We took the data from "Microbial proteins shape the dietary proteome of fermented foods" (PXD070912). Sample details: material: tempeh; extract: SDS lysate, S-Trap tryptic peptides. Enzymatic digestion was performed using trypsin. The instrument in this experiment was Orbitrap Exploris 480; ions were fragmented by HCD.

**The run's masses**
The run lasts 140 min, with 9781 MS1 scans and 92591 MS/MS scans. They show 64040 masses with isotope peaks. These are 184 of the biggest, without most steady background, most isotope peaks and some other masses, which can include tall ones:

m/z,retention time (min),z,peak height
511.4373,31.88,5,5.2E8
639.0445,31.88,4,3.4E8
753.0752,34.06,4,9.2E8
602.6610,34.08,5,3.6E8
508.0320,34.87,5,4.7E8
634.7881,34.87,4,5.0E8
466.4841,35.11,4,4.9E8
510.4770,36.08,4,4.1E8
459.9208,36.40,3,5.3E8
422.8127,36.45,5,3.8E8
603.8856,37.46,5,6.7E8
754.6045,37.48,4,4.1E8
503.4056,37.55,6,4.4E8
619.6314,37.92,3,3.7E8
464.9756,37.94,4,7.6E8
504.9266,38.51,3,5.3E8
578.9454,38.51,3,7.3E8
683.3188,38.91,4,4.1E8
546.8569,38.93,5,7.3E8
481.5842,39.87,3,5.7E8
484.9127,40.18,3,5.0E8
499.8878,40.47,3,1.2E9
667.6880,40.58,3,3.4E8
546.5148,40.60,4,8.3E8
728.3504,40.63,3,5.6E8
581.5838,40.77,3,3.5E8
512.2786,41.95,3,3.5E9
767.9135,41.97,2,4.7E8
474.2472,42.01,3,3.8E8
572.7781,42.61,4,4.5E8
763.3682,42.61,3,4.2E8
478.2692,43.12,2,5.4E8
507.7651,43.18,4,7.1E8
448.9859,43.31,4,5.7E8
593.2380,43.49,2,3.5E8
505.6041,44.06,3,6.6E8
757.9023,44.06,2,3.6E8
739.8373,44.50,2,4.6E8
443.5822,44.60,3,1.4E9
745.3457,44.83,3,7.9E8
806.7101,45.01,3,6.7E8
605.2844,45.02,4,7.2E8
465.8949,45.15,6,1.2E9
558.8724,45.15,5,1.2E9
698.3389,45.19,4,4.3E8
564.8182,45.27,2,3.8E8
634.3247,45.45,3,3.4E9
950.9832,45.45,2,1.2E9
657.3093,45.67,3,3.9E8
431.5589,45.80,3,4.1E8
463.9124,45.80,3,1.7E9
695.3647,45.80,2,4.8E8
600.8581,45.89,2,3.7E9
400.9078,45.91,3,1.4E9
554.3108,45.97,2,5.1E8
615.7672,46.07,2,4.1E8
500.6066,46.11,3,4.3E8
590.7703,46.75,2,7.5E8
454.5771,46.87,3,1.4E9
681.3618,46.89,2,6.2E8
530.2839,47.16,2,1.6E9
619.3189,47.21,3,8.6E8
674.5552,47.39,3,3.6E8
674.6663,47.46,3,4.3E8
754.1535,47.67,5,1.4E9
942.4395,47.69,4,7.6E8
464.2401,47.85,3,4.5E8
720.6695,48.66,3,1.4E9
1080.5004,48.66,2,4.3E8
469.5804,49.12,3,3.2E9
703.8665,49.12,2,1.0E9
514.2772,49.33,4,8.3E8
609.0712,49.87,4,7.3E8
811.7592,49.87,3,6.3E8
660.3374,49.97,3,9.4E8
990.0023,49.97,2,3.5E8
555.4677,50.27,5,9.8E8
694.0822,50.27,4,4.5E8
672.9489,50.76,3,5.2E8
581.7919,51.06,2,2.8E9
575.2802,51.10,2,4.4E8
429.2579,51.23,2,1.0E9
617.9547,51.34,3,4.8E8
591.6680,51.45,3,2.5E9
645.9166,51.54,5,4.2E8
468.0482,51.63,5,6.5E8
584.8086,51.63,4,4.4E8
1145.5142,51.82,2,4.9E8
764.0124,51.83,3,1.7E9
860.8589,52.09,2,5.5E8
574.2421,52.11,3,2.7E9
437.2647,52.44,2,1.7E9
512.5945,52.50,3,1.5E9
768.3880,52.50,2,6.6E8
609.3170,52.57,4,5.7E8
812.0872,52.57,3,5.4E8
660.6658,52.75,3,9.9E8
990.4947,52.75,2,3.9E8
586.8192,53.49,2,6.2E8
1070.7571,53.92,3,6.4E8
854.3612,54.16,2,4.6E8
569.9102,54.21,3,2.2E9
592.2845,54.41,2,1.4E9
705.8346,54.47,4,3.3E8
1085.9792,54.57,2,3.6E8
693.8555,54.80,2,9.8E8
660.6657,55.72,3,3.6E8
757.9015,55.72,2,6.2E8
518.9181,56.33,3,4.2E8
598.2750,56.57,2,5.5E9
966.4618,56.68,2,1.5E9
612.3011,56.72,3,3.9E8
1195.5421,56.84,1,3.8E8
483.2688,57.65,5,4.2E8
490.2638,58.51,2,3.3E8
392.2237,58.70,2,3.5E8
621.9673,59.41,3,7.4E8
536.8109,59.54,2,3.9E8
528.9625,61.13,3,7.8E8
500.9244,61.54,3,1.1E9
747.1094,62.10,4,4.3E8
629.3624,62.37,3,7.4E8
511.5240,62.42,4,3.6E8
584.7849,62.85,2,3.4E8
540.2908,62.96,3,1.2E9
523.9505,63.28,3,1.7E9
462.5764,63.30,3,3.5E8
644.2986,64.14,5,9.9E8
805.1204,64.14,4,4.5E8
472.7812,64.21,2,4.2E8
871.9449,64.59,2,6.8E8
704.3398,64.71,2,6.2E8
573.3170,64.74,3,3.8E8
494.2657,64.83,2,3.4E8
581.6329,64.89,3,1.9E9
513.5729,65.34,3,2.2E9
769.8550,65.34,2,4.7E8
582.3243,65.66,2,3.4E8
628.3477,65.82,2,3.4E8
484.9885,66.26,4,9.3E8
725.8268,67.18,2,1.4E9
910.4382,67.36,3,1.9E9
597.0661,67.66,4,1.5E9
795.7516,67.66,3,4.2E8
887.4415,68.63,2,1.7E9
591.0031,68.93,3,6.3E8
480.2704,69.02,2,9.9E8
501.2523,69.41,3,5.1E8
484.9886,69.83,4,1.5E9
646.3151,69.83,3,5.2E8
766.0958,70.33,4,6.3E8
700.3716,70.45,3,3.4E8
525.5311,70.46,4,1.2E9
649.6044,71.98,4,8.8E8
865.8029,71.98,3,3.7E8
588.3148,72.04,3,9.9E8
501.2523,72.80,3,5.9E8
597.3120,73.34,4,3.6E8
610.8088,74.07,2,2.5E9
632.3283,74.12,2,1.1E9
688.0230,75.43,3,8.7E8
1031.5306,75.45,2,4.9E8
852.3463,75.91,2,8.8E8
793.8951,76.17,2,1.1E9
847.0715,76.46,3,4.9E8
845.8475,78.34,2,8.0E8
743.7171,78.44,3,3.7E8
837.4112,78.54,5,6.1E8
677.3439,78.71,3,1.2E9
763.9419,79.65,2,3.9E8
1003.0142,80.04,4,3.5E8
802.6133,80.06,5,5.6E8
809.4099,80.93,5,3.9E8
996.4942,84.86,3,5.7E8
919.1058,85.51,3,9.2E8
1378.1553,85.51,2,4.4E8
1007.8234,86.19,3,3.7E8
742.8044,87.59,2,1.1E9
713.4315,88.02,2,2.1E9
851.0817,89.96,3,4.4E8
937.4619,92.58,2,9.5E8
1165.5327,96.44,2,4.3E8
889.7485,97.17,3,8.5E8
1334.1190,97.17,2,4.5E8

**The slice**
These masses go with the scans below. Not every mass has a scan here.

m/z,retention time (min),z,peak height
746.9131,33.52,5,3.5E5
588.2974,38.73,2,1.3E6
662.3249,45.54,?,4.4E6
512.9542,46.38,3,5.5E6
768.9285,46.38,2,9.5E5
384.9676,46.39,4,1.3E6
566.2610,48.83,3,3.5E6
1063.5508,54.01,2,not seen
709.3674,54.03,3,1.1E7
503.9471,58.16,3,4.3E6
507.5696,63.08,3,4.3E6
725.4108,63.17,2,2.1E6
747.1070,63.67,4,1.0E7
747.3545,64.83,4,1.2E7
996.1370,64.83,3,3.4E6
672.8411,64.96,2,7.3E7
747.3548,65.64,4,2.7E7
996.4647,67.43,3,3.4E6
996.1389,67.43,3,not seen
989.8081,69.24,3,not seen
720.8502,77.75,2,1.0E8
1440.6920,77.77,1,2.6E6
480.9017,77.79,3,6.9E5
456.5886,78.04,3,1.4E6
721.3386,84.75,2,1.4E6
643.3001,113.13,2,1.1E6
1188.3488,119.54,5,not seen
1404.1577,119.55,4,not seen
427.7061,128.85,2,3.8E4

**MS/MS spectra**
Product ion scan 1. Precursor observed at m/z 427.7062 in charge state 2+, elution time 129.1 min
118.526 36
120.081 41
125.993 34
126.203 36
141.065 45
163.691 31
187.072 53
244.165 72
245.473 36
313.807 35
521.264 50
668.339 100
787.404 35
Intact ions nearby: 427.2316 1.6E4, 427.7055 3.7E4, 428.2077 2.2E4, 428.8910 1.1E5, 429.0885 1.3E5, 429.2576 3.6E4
Sequences that fit:
1) ADFYNPK (0.70)
2) other (0.30)
Peaks accounted for:
| m/z | ion |
|---|---|
| 120.081 | Imm-F |
| 187.072 | b(2) |
| 244.165 | y(2) |
| 521.264 | y(4) |
| 668.339 | y(5) |

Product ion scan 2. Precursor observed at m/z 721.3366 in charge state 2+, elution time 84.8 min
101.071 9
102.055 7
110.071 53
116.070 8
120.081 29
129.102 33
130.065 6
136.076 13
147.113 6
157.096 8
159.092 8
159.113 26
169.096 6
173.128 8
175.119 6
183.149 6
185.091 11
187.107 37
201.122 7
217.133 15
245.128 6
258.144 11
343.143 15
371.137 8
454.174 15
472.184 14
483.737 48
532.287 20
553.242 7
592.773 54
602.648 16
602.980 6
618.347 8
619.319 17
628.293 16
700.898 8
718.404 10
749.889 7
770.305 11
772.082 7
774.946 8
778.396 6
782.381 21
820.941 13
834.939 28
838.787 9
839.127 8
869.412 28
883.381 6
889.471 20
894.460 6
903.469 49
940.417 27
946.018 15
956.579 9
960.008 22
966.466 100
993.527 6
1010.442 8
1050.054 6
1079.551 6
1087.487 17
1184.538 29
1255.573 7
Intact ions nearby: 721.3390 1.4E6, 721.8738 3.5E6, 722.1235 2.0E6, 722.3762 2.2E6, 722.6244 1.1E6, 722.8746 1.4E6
Sequences that fit:
1) SVAPFGLC(cam)FNSN(deam)K (0.50)
2) SVAPFGLC(cam)FN(deam)SNK (0.35)
Positional isomers that this scan does not fully resolve.
Peaks accounted for (top candidate):
| m/z | ion |
|---|---|
| 120.081 | Imm-F |
| 129.102 | y(1)-H2O |
| 147.113 | y(1) |
| 159.113 | a(2) |
| 169.096 | b(2)-H2O |
| 187.107 | b(2) |
| 258.144 | b(3) |
| 592.773 | y(10)^2 |
| 628.293 | y(11)^2 |
| 770.305 | y(6) |
| 940.417 | y(8) |
| 1087.487 | y(9) |
| 1184.538 | y(10) |
| 1255.573 | y(11) |

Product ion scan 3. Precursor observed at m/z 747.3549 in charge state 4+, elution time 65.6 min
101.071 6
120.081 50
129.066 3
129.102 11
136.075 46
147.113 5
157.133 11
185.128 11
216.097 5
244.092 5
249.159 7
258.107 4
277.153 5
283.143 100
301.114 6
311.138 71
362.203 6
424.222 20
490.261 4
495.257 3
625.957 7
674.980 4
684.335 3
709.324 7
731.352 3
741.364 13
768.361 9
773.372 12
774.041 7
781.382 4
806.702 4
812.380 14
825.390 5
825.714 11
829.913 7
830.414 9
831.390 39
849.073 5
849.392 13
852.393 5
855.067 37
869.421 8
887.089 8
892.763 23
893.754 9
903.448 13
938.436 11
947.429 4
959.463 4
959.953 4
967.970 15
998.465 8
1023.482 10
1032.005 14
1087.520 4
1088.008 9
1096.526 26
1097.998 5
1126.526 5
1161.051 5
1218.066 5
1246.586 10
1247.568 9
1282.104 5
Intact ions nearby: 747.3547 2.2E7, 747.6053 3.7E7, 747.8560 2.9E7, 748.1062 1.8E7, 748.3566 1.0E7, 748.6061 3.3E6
Sequences that fit:
1) FYLAGN(deam)QEQEFLKYQQEQGGHQSQK (0.60)
2) FYLAGNQ(deam)EQEFLKYQQEQGGHQSQK (0.35)
Positional isomers that this scan does not fully resolve.
Peaks accounted for (top candidate):
| m/z | ion |
|---|---|
| 101.071 | Imm-Q |
| 120.081 | Imm-F |
| 129.066 | internal-AG |
| 129.102 | y(1)-H2O |
| 136.075 | Imm-Y |
| 147.113 | y(1) |
| 157.133 | internal-LA-CO |
| 185.128 | internal-LA |
| 216.097 | internal-QS |
| 244.092 | internal-N(deam)Q |
| 249.159 | internal-YL-CO |
| 258.107 | internal-QE |
| 277.153 | internal-YL |
| 283.143 | a(2) |
| 301.114 | internal-GN(deam)Q |
| 311.138 | b(2) |
| 362.203 | y(3) |
| 424.222 | b(3) |
| 490.261 | y(4) |
| 495.257 | b(4) |
| 684.335 | y(6) |
| 709.324 | y(12)^2 |
| 731.352 | y(18)^3 |
| 741.364 | y(7) |
| 773.372 | y(13)^2 |
| 774.041 | y(19)^3 |
| 812.380 | y(20)^3 |
| 829.913 | y(14)^2 |
| 830.414 | y(14)^2 M+1 |
| 831.390 | y(21)^3 |
| 852.393 | y(8)-NH3 |
| 855.067 | y(22)^3 |
| 869.421 | y(8) |
| 892.763 | y(23)^3 |
| 903.448 | y(15)^2 |
| 947.429 | b(24)^3 |
| 959.463 | y(16)-NH3^2 |
| 967.970 | y(16)^2 |
| 998.465 | y(9) |
| 1023.482 | y(17)-NH3^2 |
| 1032.005 | y(17)^2 |
| 1087.520 | y(18)-H2O^2 |
| 1088.008 | y(18)-NH3^2 |
| 1096.526 | y(18)^2 |
| 1126.526 | y(10) |
| 1218.066 | y(20)^2 |
| 1246.586 | y(21)^2 |
| 1282.104 | y(22)^2 |

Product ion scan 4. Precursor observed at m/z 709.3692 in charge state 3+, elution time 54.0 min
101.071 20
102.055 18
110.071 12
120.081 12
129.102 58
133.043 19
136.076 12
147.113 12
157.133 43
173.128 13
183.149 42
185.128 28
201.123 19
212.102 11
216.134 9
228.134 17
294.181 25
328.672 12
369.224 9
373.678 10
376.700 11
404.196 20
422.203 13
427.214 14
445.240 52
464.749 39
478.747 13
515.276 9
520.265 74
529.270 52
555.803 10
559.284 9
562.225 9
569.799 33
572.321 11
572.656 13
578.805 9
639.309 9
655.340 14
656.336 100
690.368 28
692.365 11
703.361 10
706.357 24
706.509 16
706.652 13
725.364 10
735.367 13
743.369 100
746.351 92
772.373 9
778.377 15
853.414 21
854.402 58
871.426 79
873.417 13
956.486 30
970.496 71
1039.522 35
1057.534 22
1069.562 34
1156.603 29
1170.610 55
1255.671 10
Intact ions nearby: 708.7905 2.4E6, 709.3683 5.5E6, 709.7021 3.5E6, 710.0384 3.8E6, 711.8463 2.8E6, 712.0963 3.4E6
Sequences that fit:
1) ALGKDTC(cam)PITVVQSPNPNSK (0.99)
Peaks accounted for:
| m/z | ion |
|---|---|
| 101.071 | Imm-Q |
| 129.102 | y(1)-H2O |
| 133.043 | Imm-C(cam) |
| 147.113 | y(1) |
| 157.133 | a(2) |
| 173.128 | internal-TV-CO |
| 185.128 | b(2) |
| 201.123 | internal-TV |
| 212.102 | internal-PN |
| 216.134 | y(2)-H2O |
| 228.134 | internal-VQ |
| 328.672 | y(6)^2 |
| 373.678 | b(7)^2 |
| 422.203 | b(8)^2 |
| 427.214 | y(8)-H2O^2 |
| 445.240 | y(4) |
| 478.747 | b(9)^2 |
| 520.265 | b(10)-H2O^2 |
| 529.270 | b(10)^2 |
| 559.284 | y(5) |
| 569.799 | b(11)-H2O^2 |
| 578.805 | b(11)^2 |
| 639.309 | y(6)-NH3 |
| 656.336 | y(6) |
| 692.365 | b(13)^2 |
| 703.361 | precursor-H2O^3 |
| 725.364 | y(7)-H2O |
| 743.369 | y(7) |
| 746.351 | b(7) |
| 853.414 | y(8)-H2O |
| 854.402 | y(8)-NH3 |
| 871.426 | y(8) |
| 956.486 | b(9) |
| 970.496 | y(9) |
| 1039.522 | b(10)-H2O |
| 1057.534 | b(10) |
| 1069.562 | y(10) |
| 1156.603 | b(11) |
| 1170.610 | y(11) |
| 1255.671 | b(12) |

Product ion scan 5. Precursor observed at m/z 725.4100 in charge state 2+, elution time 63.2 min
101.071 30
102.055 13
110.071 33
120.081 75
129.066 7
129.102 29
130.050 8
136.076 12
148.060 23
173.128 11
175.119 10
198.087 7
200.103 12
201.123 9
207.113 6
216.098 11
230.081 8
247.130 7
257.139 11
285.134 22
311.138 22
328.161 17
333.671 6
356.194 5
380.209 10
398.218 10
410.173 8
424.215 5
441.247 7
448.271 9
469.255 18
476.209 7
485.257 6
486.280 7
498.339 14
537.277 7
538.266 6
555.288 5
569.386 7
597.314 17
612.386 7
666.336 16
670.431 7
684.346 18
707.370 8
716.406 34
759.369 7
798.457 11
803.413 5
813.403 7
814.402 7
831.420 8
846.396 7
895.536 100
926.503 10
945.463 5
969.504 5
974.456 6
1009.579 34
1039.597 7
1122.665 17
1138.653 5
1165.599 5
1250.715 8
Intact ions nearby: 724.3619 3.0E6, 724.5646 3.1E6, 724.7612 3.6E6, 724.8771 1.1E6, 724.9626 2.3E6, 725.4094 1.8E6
Sequences that fit:
1) QAQLNPQTAPLLR (0.99)
Peaks accounted for:
| m/z | ion |
|---|---|
| 101.071 | a(1) |
| 175.119 | y(1) |
| 200.103 | b(2) |
| 311.138 | b(3)-NH3 |
| 328.161 | b(3) |
| 356.194 | internal-QLN |
| 424.215 | b(4)-NH3 |
| 441.247 | b(4) |
| 448.271 | y(8)^2 |
| 498.339 | y(4) |
| 537.277 | b(5)-H2O |
| 538.266 | b(5)-NH3 |
| 555.288 | b(5) |
| 670.431 | y(6) |
| 716.406 | precursor-H2O^2 |
| 895.536 | y(8) |
| 1009.579 | y(9) |
| 1122.665 | y(10) |
| 1250.715 | y(11) |

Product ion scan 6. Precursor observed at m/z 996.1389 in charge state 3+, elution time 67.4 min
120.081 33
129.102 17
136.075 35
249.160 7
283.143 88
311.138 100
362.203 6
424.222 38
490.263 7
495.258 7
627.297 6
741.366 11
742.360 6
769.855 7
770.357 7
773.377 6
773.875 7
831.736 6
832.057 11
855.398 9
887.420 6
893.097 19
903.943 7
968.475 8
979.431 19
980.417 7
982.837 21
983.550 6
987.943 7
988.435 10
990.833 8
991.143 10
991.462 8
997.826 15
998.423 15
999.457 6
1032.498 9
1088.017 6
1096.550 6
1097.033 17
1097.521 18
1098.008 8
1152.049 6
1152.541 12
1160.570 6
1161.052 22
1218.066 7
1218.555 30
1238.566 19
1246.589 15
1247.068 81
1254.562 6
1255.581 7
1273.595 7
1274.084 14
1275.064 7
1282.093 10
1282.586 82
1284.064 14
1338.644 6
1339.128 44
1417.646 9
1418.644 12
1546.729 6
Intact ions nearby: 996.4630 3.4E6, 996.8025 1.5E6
Sequences that fit:
1) FYLAGNQEQEFLKYQQEQ(deam)GGHQSQK (0.85)
2) FYLAGNQEQEFLKYQ(deam)QEQGGHQSQK (0.05)
3) FYLAGNQEQEFLKYQQ(deam)EQGGHQSQK (0.05)
Positional isomers that this scan does not fully resolve.
Peaks accounted for (top candidate):
| m/z | ion |
|---|---|
| 120.081 | Imm-F |
| 129.102 | y(1)-H2O |
| 136.075 | Imm-Y |
| 283.143 | a(2) |
| 311.138 | b(2) |
| 362.203 | y(3) |
| 424.222 | b(3) |
| 490.263 | y(4) |
| 495.258 | b(4) |
| 741.366 | y(7) |
| 773.875 | y(13)^2 |
| 903.943 | y(15)^2 |
| 968.475 | y(16)^2 |
| 999.457 | y(9) |
| 1032.498 | y(17)^2 |
| 1088.017 | y(18)-H2O^2 |
| 1097.033 | y(18)^2 |
| 1152.049 | b(19)^2 |
| 1152.541 | y(19)-NH3^2 |
| 1161.052 | y(19)^2 |
| 1218.066 | y(20)^2 |
| 1238.566 | y(11)-NH3 |
| 1246.589 | y(21)^2 |
| 1255.581 | y(11) |
| 1273.595 | y(22)-NH3^2 |
| 1282.093 | y(22)^2 |
| 1338.644 | y(23)^2 |
| 1418.644 | y(12) |
| 1546.729 | y(13) |

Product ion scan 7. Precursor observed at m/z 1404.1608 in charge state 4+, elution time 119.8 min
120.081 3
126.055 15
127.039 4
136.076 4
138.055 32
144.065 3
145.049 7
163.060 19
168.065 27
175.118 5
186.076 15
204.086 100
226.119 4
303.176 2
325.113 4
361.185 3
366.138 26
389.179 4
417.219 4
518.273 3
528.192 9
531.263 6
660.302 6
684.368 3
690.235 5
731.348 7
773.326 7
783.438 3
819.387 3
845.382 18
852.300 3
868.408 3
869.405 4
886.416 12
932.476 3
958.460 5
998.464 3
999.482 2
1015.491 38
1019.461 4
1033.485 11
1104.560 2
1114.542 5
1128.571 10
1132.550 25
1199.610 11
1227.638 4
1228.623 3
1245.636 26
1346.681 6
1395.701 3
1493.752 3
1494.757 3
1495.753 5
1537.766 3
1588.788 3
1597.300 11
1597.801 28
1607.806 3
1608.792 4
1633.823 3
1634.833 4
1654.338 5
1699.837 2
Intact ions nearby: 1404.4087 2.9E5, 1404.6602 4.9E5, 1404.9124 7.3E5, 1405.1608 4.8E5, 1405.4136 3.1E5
Sequences that fit: not identified

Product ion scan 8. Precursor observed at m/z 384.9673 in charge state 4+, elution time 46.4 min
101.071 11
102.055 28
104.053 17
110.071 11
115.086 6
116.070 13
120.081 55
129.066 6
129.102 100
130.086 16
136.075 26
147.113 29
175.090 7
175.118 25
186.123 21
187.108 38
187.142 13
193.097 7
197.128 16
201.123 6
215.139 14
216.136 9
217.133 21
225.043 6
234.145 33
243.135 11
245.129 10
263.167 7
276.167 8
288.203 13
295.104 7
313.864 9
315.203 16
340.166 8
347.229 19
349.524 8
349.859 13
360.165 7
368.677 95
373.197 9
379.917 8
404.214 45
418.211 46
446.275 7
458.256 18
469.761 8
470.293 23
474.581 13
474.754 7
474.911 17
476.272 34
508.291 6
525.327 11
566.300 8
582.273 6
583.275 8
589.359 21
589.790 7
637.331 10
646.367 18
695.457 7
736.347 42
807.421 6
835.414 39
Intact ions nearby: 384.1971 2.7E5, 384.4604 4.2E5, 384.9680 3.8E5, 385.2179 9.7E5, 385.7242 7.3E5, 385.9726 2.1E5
Sequences that fit:
1) RHQQEGVILELSK (0.99)
Peaks accounted for:
| m/z | ion |
|---|---|
| 101.071 | Imm-Q |
| 102.055 | Imm-E |
| 110.071 | Imm-H |
| 129.102 | y(1)-H2O |
| 130.086 | y(1)-NH3 |
| 147.113 | y(1) |
| 201.123 | internal-LS |
| 215.139 | internal-LE-CO |
| 216.136 | y(2)-H2O |
| 234.145 | y(2) |
| 243.135 | internal-LE |
| 340.166 | b(5)^2 |
| 347.229 | y(3) |
| 360.165 | b(6)-NH3^2 |
| 368.677 | b(6)^2 |
| 404.214 | b(3)-H2O |
| 418.211 | b(7)^2 |
| 458.256 | y(4)-H2O |
| 474.754 | b(8)^2 |
| 476.272 | y(4) |
| 589.359 | y(5) |
| 736.347 | b(6) |
| 807.421 | a(7) |
| 835.414 | b(7) |

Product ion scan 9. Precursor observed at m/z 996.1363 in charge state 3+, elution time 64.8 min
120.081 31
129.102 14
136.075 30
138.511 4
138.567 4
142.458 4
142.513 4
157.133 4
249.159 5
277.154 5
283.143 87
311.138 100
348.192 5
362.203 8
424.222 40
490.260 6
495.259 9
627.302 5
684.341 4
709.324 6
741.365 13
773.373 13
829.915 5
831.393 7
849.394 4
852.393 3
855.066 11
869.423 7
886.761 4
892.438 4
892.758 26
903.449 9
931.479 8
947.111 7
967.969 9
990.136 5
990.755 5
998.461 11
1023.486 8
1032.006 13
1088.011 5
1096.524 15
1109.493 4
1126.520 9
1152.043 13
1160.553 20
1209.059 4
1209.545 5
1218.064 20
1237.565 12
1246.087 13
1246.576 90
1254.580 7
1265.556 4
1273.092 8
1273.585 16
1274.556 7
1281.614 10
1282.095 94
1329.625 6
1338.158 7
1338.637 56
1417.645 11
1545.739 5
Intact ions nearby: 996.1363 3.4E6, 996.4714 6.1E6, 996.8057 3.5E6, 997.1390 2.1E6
Same precursor as scan 6, but 3 min earlier. A modification may sit on another residue here, which would move the fragments between the two sites. The peaks in common include that scan's b(19)^2, y(3), y(4), y(7), y(20)^2, y(21)^2, y(22)^2 and y(23)^2.
Sequences that fit:
1) FYLAGN(deam)QEQEFLKYQQEQGGHQSQK (0.95)
Peaks accounted for:
| m/z | ion |
|---|---|
| 120.081 | Imm-F |
| 129.102 | y(1)-H2O |
| 136.075 | Imm-Y |
| 249.159 | internal-YL-CO |
| 277.154 | internal-YL |
| 283.143 | a(2) |
| 311.138 | b(2) |
| 348.192 | internal-YLA |
| 362.203 | y(3) |
| 424.222 | b(3) |
| 490.260 | y(4) |
| 495.259 | b(4) |
| 684.341 | y(6) |
| 709.324 | y(12)^2 |
| 741.365 | y(7) |
| 773.373 | y(13)^2 |
| 829.915 | y(14)^2 |
| 852.393 | y(8)-NH3 |
| 855.066 | y(22)^3 |
| 869.423 | y(8) |
| 892.758 | y(23)^3 |
| 903.449 | y(15)^2 |
| 947.111 | y(24)^3 |
| 967.969 | y(16)^2 |
| 990.136 | precursor-H2O^3 |
| 998.461 | y(9) |
| 1023.486 | y(17)-NH3^2 |
| 1032.006 | y(17)^2 |
| 1088.011 | y(18)-NH3^2 |
| 1096.524 | y(18)^2 |
| 1109.493 | y(10)-NH3 |
| 1126.520 | y(10) |
| 1152.043 | b(19)^2 |
| 1160.553 | y(19)^2 |
| 1209.059 | y(20)-H2O^2 |
| 1209.545 | y(20)-NH3^2 |
| 1218.064 | y(20)^2 |
| 1237.565 | y(11)-NH3 |
| 1246.576 | y(21)^2 |
| 1254.580 | y(11) |
| 1273.092 | y(22)-H2O^2 |
| 1273.585 | y(22)-NH3^2 |
| 1282.095 | y(22)^2 |
| 1329.625 | y(23)-H2O^2 |
| 1338.637 | y(23)^2 |
| 1417.645 | y(12) |
| 1545.739 | y(13) |

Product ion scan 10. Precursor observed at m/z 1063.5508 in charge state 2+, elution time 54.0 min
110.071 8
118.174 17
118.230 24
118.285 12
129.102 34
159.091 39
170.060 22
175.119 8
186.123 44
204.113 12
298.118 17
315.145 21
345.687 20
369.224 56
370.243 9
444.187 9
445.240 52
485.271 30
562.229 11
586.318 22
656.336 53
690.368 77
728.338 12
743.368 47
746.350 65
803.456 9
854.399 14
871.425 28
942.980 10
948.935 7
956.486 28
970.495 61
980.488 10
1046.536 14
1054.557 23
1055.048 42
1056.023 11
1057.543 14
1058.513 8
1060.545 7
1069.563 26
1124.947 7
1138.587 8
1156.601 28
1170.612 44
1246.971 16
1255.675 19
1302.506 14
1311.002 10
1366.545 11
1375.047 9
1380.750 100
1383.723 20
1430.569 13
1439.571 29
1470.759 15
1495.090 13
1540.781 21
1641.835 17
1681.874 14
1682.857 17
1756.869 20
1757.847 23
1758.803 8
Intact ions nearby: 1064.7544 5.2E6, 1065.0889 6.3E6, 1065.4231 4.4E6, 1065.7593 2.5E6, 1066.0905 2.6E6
Same neutral mass as scan 4, at another charge and at about the same time. Shared peaks include scan 4's b(12), y(4), y(6), y(7), y(8), y(9), y(10) and y(11).
Sequences that fit:
1) ALGKDTC(cam)PITVVQSPNPNSK (0.99)
Peaks accounted for:
| m/z | ion |
|---|---|
| 129.102 | y(1)-H2O |
| 186.123 | internal-GK |
| 370.243 | b(4) |
| 445.240 | y(4) |
| 485.271 | b(5) |
| 586.318 | b(6) |
| 656.336 | y(6) |
| 728.338 | b(7)-H2O |
| 743.368 | y(7) |
| 746.350 | b(7) |
| 854.399 | y(8)-NH3 |
| 871.425 | y(8) |
| 942.980 | y(17)^2 |
| 956.486 | b(9) |
| 970.495 | y(9) |
| 1057.543 | b(10) |
| 1069.563 | y(10) |
| 1138.587 | b(11)-H2O |
| 1156.601 | b(11) |
| 1170.612 | y(11) |
| 1255.675 | b(12) |
| 1380.750 | y(13) |
| 1383.723 | b(13) |
| 1470.759 | b(14) |
| 1540.781 | y(14) |
| 1641.835 | y(15) |
| 1756.869 | y(16) |

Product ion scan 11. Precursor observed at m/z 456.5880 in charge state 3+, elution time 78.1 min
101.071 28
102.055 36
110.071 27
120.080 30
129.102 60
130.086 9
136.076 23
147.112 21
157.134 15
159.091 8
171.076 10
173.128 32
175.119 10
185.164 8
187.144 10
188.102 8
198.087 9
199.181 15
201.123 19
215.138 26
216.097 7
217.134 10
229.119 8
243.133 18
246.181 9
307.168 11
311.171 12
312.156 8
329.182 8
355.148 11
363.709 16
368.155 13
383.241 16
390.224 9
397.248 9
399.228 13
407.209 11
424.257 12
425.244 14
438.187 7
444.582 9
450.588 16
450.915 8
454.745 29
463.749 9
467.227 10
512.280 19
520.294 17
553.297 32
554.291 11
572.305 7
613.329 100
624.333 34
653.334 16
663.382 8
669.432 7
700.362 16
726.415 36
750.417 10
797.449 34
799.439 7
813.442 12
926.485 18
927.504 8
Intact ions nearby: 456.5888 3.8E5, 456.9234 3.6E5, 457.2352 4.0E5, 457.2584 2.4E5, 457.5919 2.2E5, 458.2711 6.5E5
Sequences that fit:
1) QSLLEALTEHVK (0.99)
Peaks accounted for:
| m/z | ion |
|---|---|
| 101.071 | a(1) |
| 102.055 | Imm-E |
| 110.071 | Imm-H |
| 129.102 | y(1)-H2O |
| 130.086 | y(1)-NH3 |
| 147.112 | y(1) |
| 173.128 | internal-SL-CO |
| 187.144 | internal-LT-CO |
| 188.102 | a(2) |
| 198.087 | b(2)-H2O |
| 201.123 | internal-SL |
| 215.138 | internal-LT |
| 216.097 | b(2) |
| 243.133 | internal-LE |
| 246.181 | y(2) |
| 307.168 | y(5)^2 |
| 311.171 | b(3)-H2O |
| 312.156 | b(3)-NH3 |
| 329.182 | b(3) |
| 363.709 | y(6)^2 |
| 368.155 | internal-TEH |
| 383.241 | y(3) |
| 390.224 | y(7)-H2O^2 |
| 399.228 | y(7)^2 |
| 424.257 | b(4)-H2O |
| 425.244 | b(4)-NH3 |
| 450.588 | precursor-H2O^3 |
| 450.915 | precursor-NH3^3 |
| 454.745 | y(8)-H2O^2 |
| 463.749 | y(8)^2 |
| 512.280 | y(4) |
| 520.294 | y(9)^2 |
| 553.297 | b(5)-H2O |
| 613.329 | y(5) |
| 624.333 | b(6)-H2O |
| 726.415 | y(6) |
| 797.449 | y(7) |
| 926.485 | y(8) |

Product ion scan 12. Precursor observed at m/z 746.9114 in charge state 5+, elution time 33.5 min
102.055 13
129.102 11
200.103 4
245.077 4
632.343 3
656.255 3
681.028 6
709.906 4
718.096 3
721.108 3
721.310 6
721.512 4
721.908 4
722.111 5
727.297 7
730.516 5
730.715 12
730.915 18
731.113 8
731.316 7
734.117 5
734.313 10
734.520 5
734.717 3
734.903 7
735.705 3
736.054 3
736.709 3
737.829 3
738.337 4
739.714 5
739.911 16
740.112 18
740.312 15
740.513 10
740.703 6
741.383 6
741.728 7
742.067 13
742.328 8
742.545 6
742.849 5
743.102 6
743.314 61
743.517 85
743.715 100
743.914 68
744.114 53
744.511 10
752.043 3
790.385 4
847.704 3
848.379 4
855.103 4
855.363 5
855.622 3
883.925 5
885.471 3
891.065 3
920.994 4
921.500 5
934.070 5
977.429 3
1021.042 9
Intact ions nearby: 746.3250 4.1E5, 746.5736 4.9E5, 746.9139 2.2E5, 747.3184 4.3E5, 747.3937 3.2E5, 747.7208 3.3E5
Sequences that fit: unidentified

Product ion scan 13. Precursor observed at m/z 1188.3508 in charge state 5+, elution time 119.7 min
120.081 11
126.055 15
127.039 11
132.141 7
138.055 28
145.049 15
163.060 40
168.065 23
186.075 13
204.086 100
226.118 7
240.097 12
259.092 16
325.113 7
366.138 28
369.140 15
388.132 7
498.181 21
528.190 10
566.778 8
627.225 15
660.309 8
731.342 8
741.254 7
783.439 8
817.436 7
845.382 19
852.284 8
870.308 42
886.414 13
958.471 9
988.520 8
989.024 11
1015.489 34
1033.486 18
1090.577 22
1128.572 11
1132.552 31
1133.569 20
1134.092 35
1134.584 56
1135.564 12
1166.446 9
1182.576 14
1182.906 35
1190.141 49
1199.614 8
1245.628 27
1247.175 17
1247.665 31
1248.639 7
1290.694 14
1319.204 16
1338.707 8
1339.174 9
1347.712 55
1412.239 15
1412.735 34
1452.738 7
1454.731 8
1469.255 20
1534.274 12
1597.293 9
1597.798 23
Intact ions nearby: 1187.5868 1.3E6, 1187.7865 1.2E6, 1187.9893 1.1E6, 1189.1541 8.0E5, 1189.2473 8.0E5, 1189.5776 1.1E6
Sequences that fit: no peptide assigned

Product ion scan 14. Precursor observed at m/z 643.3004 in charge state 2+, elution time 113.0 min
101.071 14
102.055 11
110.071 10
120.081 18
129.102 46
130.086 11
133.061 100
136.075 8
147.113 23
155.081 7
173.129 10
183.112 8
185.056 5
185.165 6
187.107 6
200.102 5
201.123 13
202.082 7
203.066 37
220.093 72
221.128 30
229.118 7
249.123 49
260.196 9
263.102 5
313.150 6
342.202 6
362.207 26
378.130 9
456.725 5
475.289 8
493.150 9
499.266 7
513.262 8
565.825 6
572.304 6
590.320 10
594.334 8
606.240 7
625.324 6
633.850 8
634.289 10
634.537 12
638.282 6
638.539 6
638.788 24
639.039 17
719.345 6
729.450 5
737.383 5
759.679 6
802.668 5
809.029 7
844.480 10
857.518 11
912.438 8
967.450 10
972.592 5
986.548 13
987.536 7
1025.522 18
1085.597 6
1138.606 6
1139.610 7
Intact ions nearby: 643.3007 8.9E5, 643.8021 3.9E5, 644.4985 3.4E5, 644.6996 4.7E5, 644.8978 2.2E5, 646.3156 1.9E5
Sequences that fit:
1) TFILDFDDVSN (0.99)
Peaks accounted for:
| m/z | ion |
|---|---|
| 120.081 | Imm-F |
| 133.061 | y(1) |
| 187.107 | internal-VS |
| 201.123 | internal-LD-CO |
| 202.082 | y(2)-H2O |
| 203.066 | y(2)-NH3 |
| 220.093 | y(2) |
| 221.128 | a(2) |
| 229.118 | internal-LD |
| 249.123 | b(2) |
| 263.102 | internal-DF |
| 342.202 | internal-ILD |
| 362.207 | b(3) |
| 378.130 | internal-DFD |
| 475.289 | b(4) |
| 572.304 | b(5)-H2O |
| 590.320 | b(5) |
| 634.289 | precursor-H2O^2 |
| 737.383 | b(6) |
| 967.450 | b(8) |

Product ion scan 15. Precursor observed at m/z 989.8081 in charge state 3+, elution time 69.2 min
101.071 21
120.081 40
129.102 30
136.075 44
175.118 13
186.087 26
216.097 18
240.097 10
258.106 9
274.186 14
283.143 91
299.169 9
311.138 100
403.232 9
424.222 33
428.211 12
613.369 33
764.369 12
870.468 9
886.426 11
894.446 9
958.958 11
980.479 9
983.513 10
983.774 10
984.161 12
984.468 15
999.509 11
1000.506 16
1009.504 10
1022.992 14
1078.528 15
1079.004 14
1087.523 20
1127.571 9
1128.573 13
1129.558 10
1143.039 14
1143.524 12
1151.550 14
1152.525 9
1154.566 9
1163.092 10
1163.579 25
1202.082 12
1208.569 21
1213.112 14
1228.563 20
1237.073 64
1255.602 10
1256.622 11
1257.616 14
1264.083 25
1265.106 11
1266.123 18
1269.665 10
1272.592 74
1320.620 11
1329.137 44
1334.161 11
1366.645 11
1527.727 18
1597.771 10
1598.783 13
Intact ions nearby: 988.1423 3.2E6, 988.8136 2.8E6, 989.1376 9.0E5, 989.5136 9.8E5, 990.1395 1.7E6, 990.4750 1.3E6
Sequences that fit:
1) FYLAGNQEQEFLKYQQEQGGHQS(-h2o)QK (0.15)
2) FYLAGNQEQEFLKYQQE(-h2o)QGGHQSQK (0.10)
3) other (0.75)
Positional isomers that this scan does not fully resolve.
Peaks accounted for (top candidate):
| m/z | ion |
|---|---|
| 101.071 | Imm-Q |
| 120.081 | Imm-F |
| 129.102 | y(1)-H2O |
| 136.075 | Imm-Y |
| 186.087 | internal-QG |
| 240.097 | internal-QE-H2O |
| 258.106 | internal-QE |
| 283.143 | a(2) |
| 311.138 | b(2) |
| 424.222 | b(3) |
| 764.369 | y(13)^2 |
| 886.426 | y(23)^3 |
| 894.446 | y(15)^2 |
| 958.958 | y(16)^2 |
| 1022.992 | y(17)^2 |
| 1079.004 | y(18)-NH3^2 |
| 1087.523 | y(18)^2 |
| 1143.039 | b(19)-NH3^2 |
| 1151.550 | b(19)^2 |
| 1208.569 | y(20)^2 |
| 1228.563 | y(21)-NH3^2 |
| 1237.073 | y(21)^2 |
| 1264.083 | y(22)-NH3^2 |
| 1272.592 | y(22)^2 |
| 1320.620 | y(23)-NH3^2 |
| 1329.137 | y(23)^2 |
| 1527.727 | y(13) |

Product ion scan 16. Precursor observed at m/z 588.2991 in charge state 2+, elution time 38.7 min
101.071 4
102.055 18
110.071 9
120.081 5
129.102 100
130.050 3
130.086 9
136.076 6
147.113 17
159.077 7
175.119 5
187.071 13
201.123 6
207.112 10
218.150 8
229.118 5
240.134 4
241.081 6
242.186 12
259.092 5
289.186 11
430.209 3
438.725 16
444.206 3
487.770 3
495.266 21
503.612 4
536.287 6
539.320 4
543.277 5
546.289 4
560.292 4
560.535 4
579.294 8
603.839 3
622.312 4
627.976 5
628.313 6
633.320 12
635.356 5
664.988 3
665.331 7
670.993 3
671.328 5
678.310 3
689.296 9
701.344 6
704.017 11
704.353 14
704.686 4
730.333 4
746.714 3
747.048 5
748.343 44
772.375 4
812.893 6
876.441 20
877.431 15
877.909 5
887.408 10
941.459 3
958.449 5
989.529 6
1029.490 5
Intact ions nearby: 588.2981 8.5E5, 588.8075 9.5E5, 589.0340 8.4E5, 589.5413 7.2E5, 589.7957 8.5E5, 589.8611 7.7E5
Sequences that fit:
1) GELKDSAADAAK (0.99)
Peaks accounted for:
| m/z | ion |
|---|---|
| 102.055 | Imm-E |
| 129.102 | y(1)-H2O |
| 130.086 | y(1)-NH3 |
| 147.113 | y(1) |
| 159.077 | a(2) |
| 187.071 | b(2) |
| 201.123 | y(2)-NH3 |
| 218.150 | y(2) |
| 242.186 | internal-LK |
| 289.186 | y(3) |
| 430.209 | y(9)-NH3^2 |
| 438.725 | y(9)^2 |
| 444.206 | b(9)^2 |
| 495.266 | y(10)^2 |
| 543.277 | b(5) |
| 546.289 | y(6) |
| 579.294 | precursor-H2O^2 |
| 633.320 | y(7) |
| 701.344 | b(7) |
| 730.333 | y(8)-H2O |
| 748.343 | y(8) |
| 772.375 | b(8) |
| 876.441 | y(9) |
| 887.408 | b(9) |
| 958.449 | b(10) |
| 989.529 | y(10) |
| 1029.490 | b(11) |

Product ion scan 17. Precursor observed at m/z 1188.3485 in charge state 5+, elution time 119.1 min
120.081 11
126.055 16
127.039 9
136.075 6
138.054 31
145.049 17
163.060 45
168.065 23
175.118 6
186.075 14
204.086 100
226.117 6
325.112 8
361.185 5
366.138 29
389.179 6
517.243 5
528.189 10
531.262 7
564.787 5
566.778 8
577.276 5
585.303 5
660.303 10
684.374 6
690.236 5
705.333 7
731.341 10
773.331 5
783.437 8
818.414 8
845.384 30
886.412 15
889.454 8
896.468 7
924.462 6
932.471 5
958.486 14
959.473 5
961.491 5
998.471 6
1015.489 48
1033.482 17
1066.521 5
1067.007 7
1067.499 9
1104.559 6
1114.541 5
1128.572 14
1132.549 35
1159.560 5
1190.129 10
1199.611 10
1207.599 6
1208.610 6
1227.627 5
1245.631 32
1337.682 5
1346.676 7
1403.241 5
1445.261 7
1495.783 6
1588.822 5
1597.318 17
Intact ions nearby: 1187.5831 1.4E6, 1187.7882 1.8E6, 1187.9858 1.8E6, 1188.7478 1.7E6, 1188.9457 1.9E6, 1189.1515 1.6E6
Sequences that fit: unknown

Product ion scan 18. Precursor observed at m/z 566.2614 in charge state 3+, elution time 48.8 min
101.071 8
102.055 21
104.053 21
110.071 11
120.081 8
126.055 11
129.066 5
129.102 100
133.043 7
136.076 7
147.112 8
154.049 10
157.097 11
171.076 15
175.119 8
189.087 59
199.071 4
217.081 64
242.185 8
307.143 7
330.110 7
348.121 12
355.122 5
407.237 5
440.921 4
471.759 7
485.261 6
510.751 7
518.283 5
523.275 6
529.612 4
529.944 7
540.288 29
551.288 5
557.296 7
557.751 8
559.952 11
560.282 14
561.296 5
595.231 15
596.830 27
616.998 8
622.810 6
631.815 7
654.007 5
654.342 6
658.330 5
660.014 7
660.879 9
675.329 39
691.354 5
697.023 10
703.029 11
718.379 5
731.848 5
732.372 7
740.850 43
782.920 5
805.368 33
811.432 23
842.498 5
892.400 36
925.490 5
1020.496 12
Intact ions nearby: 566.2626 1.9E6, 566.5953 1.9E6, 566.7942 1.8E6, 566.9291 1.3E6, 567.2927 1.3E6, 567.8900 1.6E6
Sequences that fit:
1) SEMSELKSPIC(cam)QC(cam)K (0.99)
Peaks accounted for:
| m/z | ion |
|---|---|
| 101.071 | Imm-Q |
| 102.055 | Imm-E |
| 104.053 | Imm-M |
| 129.102 | y(1)-H2O |
| 133.043 | Imm-C(cam) |
| 147.112 | y(1) |
| 189.087 | a(2) |
| 199.071 | b(2)-H2O |
| 217.081 | b(2) |
| 242.185 | internal-LK |
| 307.143 | y(2) |
| 330.110 | b(3)-H2O |
| 348.121 | b(3) |
| 510.751 | y(8)^2 |
| 595.231 | y(4) |
| 622.810 | y(10)-H2O^2 |
| 631.815 | y(10)^2 |
| 675.329 | y(11)^2 |
| 731.848 | y(12)-H2O^2 |
| 740.850 | y(12)^2 |
| 805.368 | b(7) |
| 892.400 | b(8) |
| 1020.496 | y(8) |

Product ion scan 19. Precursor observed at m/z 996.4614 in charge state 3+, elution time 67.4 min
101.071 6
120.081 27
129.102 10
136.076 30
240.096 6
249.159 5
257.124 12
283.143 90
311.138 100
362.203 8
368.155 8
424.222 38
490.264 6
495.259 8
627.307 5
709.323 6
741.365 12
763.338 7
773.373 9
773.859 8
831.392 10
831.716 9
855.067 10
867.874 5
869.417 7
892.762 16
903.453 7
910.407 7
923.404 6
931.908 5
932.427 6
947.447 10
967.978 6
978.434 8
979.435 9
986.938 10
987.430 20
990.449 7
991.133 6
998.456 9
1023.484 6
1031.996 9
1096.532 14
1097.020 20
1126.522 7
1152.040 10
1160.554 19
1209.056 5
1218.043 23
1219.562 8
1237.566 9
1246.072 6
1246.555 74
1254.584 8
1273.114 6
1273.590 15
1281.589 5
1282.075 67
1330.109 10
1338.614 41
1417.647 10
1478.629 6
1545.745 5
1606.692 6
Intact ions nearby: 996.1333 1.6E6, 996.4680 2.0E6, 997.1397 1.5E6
Sequences that fit:
1) FYLAGN(deam)QEQEFLKYQQEQGGHQSQK isolated at M+1 (0.85)
2) other (0.15)
Peaks accounted for:
| m/z | ion |
|---|---|
| 101.071 | Imm-Q |
| 120.081 | Imm-F |
| 129.102 | y(1)-H2O |
| 136.076 | Imm-Y |
| 257.124 | internal-QQ |
| 283.143 | a(2) |
| 311.138 | b(2) |
| 362.203 | y(3) |
| 424.222 | b(3) |
| 490.264 | y(4) |
| 495.259 | b(4) |
| 709.323 | y(12)^2 |
| 741.365 | y(7) |
| 773.373 | y(13)^2 |
| 855.067 | y(22)^3 |
| 869.417 | y(8) |
| 892.762 | y(23)^3 |
| 903.453 | y(15)^2 |
| 967.978 | y(16)^2 |
| 990.449 | precursor-NH3^3 |
| 998.456 | y(9) |
| 1023.484 | y(17)-NH3^2 |
| 1031.996 | y(17)^2 |
| 1096.532 | y(18)^2 |
| 1126.522 | y(10) |
| 1152.040 | b(19)^2 |
| 1160.554 | y(19)^2 |
| 1209.056 | y(20)-H2O^2 |
| 1218.043 | y(20)^2 |
| 1237.566 | y(11)-NH3 |
| 1246.555 | y(21)^2 |
| 1254.584 | y(11) |
| 1273.114 | y(22)-H2O^2 |
| 1273.590 | y(22)-NH3^2 |
| 1282.075 | y(22)^2 |
| 1330.109 | y(23)-NH3^2 |
| 1338.614 | y(23)^2 |
| 1417.647 | y(12) |
| 1545.745 | y(13) |

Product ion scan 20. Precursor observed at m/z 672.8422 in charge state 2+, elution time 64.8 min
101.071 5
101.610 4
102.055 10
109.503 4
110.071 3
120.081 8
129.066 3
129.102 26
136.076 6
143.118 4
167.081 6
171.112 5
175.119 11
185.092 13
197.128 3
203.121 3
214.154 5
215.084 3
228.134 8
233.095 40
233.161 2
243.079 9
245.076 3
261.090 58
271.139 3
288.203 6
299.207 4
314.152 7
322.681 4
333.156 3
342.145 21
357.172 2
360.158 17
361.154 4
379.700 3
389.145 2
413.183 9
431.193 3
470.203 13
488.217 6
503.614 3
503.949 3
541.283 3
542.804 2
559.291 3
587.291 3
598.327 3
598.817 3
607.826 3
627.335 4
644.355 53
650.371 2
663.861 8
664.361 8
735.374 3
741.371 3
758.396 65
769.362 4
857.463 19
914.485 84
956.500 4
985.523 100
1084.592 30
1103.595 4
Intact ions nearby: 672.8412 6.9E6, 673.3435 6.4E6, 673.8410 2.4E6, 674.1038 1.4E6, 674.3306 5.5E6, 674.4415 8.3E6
Sequences that fit:
1) EMVAGVNPC(cam)VIR (0.99)
Peaks accounted for:
| m/z | ion |
|---|---|
| 101.071 | internal-AG-CO |
| 102.055 | a(1) |
| 129.066 | internal-AG |
| 143.118 | internal-VA-CO |
| 171.112 | internal-VA |
| 175.119 | y(1) |
| 228.134 | internal-VAG |
| 233.095 | a(2) |
| 243.079 | b(2)-H2O |
| 261.090 | b(2) |
| 271.139 | internal-GVN |
| 288.203 | y(2) |
| 342.145 | b(3)-H2O |
| 360.158 | b(3) |
| 379.700 | y(6)^2 |
| 413.183 | b(4)-H2O |
| 431.193 | b(4) |
| 470.203 | b(5)-H2O |
| 488.217 | b(5) |
| 542.804 | y(10)^2 |
| 644.355 | y(5) |
| 741.371 | y(6)-NH3 |
| 758.396 | y(6) |
| 857.463 | y(7) |
| 914.485 | y(8) |
| 985.523 | y(9) |
| 1084.592 | y(10) |

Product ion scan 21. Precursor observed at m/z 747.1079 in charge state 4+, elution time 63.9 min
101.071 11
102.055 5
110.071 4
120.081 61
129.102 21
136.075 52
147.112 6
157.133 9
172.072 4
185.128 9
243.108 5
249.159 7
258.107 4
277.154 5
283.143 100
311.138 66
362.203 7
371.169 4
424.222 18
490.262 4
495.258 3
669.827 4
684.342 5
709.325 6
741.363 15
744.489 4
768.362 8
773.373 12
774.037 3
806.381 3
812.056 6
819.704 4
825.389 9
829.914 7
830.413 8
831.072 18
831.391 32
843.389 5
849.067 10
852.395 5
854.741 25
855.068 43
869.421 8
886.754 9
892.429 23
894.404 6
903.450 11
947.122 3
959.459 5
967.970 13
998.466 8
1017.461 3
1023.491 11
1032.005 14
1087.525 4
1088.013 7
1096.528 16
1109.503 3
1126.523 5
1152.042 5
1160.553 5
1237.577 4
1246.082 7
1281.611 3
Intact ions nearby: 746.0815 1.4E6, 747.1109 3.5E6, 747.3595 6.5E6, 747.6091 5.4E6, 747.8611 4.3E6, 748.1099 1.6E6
Against scan 9, the neutral mass is about 0.98 Da lighter. The peaks in common include scan 9's y(12)^2, y(13)^2, y(14)^2, y(15)^2, y(16)^2, y(17)^2, y(18)^2 and y(19)^2. Moved by the same mass, divided by the ion's charge: that scan's y(21)^2 to 1246.082, y(22)^2 to 1281.611, y(22)^3 to 854.741, y(23)^3 to 892.429.
Sequences that fit:
1) FYLAGNQEQEFLKYQQEQGGHQSQK (0.99)
Peaks accounted for:
| m/z | ion |
|---|---|
| 101.071 | Imm-Q |
| 102.055 | Imm-E |
| 110.071 | Imm-H |
| 120.081 | Imm-F |
| 129.102 | y(1)-H2O |
| 136.075 | Imm-Y |
| 147.112 | y(1) |
| 157.133 | internal-LA-CO |
| 172.072 | internal-GN |
| 185.128 | internal-LA |
| 243.108 | internal-NQ |
| 249.159 | internal-YL-CO |
| 258.107 | internal-QE |
| 277.154 | internal-YL |
| 283.143 | a(2) |
| 311.138 | b(2) |
| 362.203 | y(3) |
| 371.169 | internal-AGNQ |
| 424.222 | b(3) |
| 490.262 | y(4) |
| 495.258 | b(4) |
| 684.342 | y(6) |
| 709.325 | y(12)^2 |
| 741.363 | y(7) |
| 773.373 | y(13)^2 |
| 774.037 | y(19)^3 |
| 812.056 | y(20)^3 |
| 829.914 | y(14)^2 |
| 830.413 | y(14)^2 M+1 |
| 852.395 | y(8)-NH3 |
| 854.741 | y(22)^3 |
| 855.068 | y(22)^3 M+1 |
| 869.421 | y(8) |
| 892.429 | y(23)^3 |
| 903.450 | y(15)^2 |
| 959.459 | y(16)-NH3^2 |
| 967.970 | y(16)^2 |
| 998.466 | y(9) |
| 1023.491 | y(17)-NH3^2 |
| 1032.005 | y(17)^2 |
| 1087.525 | y(18)-H2O^2 |
| 1088.013 | y(18)-NH3^2 |
| 1096.528 | y(18)^2 |
| 1109.503 | y(10)-NH3 |
| 1126.523 | y(10) |
| 1152.042 | y(19)-NH3^2 |
| 1160.553 | y(19)^2 |
| 1246.082 | y(21)^2 |
| 1281.611 | y(22)^2 |

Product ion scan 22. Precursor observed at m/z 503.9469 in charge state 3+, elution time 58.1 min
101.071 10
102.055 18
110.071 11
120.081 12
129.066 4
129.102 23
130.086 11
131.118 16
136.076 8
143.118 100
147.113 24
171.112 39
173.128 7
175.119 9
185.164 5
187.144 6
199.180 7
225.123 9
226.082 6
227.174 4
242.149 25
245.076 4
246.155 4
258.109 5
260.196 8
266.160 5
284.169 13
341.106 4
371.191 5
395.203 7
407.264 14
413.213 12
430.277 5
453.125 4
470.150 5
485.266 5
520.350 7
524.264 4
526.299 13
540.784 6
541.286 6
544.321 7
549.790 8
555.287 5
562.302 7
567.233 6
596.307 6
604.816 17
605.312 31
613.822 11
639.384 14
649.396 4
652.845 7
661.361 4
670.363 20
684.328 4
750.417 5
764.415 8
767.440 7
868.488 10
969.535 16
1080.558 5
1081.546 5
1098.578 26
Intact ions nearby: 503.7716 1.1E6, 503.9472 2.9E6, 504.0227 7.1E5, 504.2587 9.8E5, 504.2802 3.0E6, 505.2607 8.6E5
Sequences that fit:
1) AVLQETTQLIEHK (0.99)
Peaks accounted for:
| m/z | ion |
|---|---|
| 101.071 | Imm-Q |
| 102.055 | Imm-E |
| 110.071 | Imm-H |
| 129.102 | y(1)-H2O |
| 130.086 | y(1)-NH3 |
| 143.118 | a(2) |
| 147.113 | y(1) |
| 171.112 | b(2) |
| 199.180 | internal-LI-CO |
| 227.174 | internal-LI |
| 242.149 | internal-LQ |
| 258.109 | internal-QE |
| 266.160 | y(2)-H2O |
| 284.169 | y(2) |
| 371.191 | internal-LQE |
| 395.203 | y(3)-H2O |
| 413.213 | y(3) |
| 526.299 | y(4) |
| 540.784 | y(9)-H2O^2 |
| 541.286 | y(9)-H2O^2 M+1 |
| 549.790 | y(9)^2 |
| 604.816 | y(10)-H2O^2 |
| 605.312 | y(10)-NH3^2 |
| 613.822 | y(10)^2 |
| 639.384 | y(5) |
| 661.361 | y(11)-H2O^2 |
| 670.363 | y(11)^2 |
| 750.417 | y(6)-NH3 |
| 767.440 | y(6) |
| 868.488 | y(7) |
| 969.535 | y(8) |
| 1080.558 | y(9)-H2O |
| 1081.546 | y(9)-NH3 |
| 1098.578 | y(9) |

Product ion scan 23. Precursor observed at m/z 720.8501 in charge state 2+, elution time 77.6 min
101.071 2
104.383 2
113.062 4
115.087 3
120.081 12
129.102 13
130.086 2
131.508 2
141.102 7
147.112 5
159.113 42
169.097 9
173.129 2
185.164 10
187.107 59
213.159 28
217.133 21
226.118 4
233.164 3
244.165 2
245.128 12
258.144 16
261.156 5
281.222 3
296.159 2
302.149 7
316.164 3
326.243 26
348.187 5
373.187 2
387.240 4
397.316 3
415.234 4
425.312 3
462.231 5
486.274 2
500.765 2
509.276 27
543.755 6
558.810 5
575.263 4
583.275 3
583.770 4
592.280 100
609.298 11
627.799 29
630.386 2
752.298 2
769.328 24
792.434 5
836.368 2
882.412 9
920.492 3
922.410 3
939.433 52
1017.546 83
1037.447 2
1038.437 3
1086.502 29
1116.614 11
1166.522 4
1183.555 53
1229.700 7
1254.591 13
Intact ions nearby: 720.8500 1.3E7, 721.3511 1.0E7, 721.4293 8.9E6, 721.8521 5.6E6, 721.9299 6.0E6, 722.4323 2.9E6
Sequences that fit:
1) SVAPFGLC(cam)FNSNK (0.99)
Peaks accounted for:
| m/z | ion |
|---|---|
| 120.081 | Imm-F |
| 129.102 | y(1)-H2O |
| 130.086 | y(1)-NH3 |
| 147.112 | y(1) |
| 159.113 | a(2) |
| 169.097 | b(2)-H2O |
| 187.107 | b(2) |
| 217.133 | internal-PF-CO |
| 245.128 | internal-PF |
| 258.144 | b(3) |
| 261.156 | y(2) |
| 302.149 | internal-PFG |
| 316.164 | internal-APF |
| 348.187 | y(3) |
| 373.187 | internal-APFG |
| 415.234 | internal-VAPF |
| 462.231 | y(4) |
| 543.755 | y(9)^2 |
| 575.263 | internal-PFGLC(cam) |
| 583.275 | y(10)-H2O^2 |
| 583.770 | y(10)-NH3^2 |
| 592.280 | y(10)^2 |
| 609.298 | y(5) |
| 627.799 | y(11)^2 |
| 752.298 | y(6)-NH3 |
| 769.328 | y(6) |
| 882.412 | y(7) |
| 922.410 | y(8)-NH3 |
| 939.433 | y(8) |
| 1086.502 | y(9) |
| 1166.522 | y(10)-NH3 |
| 1183.555 | y(10) |
| 1254.591 | y(11) |

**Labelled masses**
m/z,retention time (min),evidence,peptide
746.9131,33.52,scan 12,unknown
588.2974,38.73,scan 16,GELKDSAADAAK
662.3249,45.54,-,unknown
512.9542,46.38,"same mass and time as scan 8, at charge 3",RHQQEGVILELSK
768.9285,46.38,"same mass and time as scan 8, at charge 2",RHQQEGVILELSK
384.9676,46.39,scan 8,RHQQEGVILELSK
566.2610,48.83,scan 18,SEMSELKSPIC(cam)QC(cam)K
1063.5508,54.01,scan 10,ALGKDTC(cam)PITVVQSPNPNSK
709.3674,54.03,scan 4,ALGKDTC(cam)PITVVQSPNPNSK
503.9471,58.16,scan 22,AVLQETTQLIEHK
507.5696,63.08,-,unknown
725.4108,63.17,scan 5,QAQLNPQTAPLLR
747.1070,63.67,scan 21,FYLAGNQEQEFLKYQQEQGGHQSQK
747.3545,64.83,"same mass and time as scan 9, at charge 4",FYLAGN(deam)QEQEFLKYQQEQGGHQSQK
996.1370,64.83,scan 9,FYLAGN(deam)QEQEFLKYQQEQGGHQSQK
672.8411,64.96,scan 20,EMVAGVNPC(cam)VIR
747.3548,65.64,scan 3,FYLAGN(deam)QEQEFLKYQQEQGGHQSQK (site uncertain)
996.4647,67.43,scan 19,FYLAGN(deam)QEQEFLKYQQEQGGHQSQK isolated at M+1
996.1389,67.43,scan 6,FYLAGNQEQEFLKYQQEQ(deam)GGHQSQK (site uncertain)
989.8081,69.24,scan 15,FYLAGNQEQEFLKYQQEQGGHQS(-h2o)QK (only a guess)
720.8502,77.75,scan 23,SVAPFGLC(cam)FNSNK
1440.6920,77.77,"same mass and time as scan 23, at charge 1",SVAPFGLC(cam)FNSNK
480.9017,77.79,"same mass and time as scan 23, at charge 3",SVAPFGLC(cam)FNSNK
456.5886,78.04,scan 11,QSLLEALTEHVK
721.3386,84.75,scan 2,SVAPFGLC(cam)FNSN(deam)K (site uncertain)
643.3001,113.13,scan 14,TFILDFDDVSN
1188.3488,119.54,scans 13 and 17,unknown
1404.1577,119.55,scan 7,unknown
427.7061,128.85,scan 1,ADFYNPK (uncertain)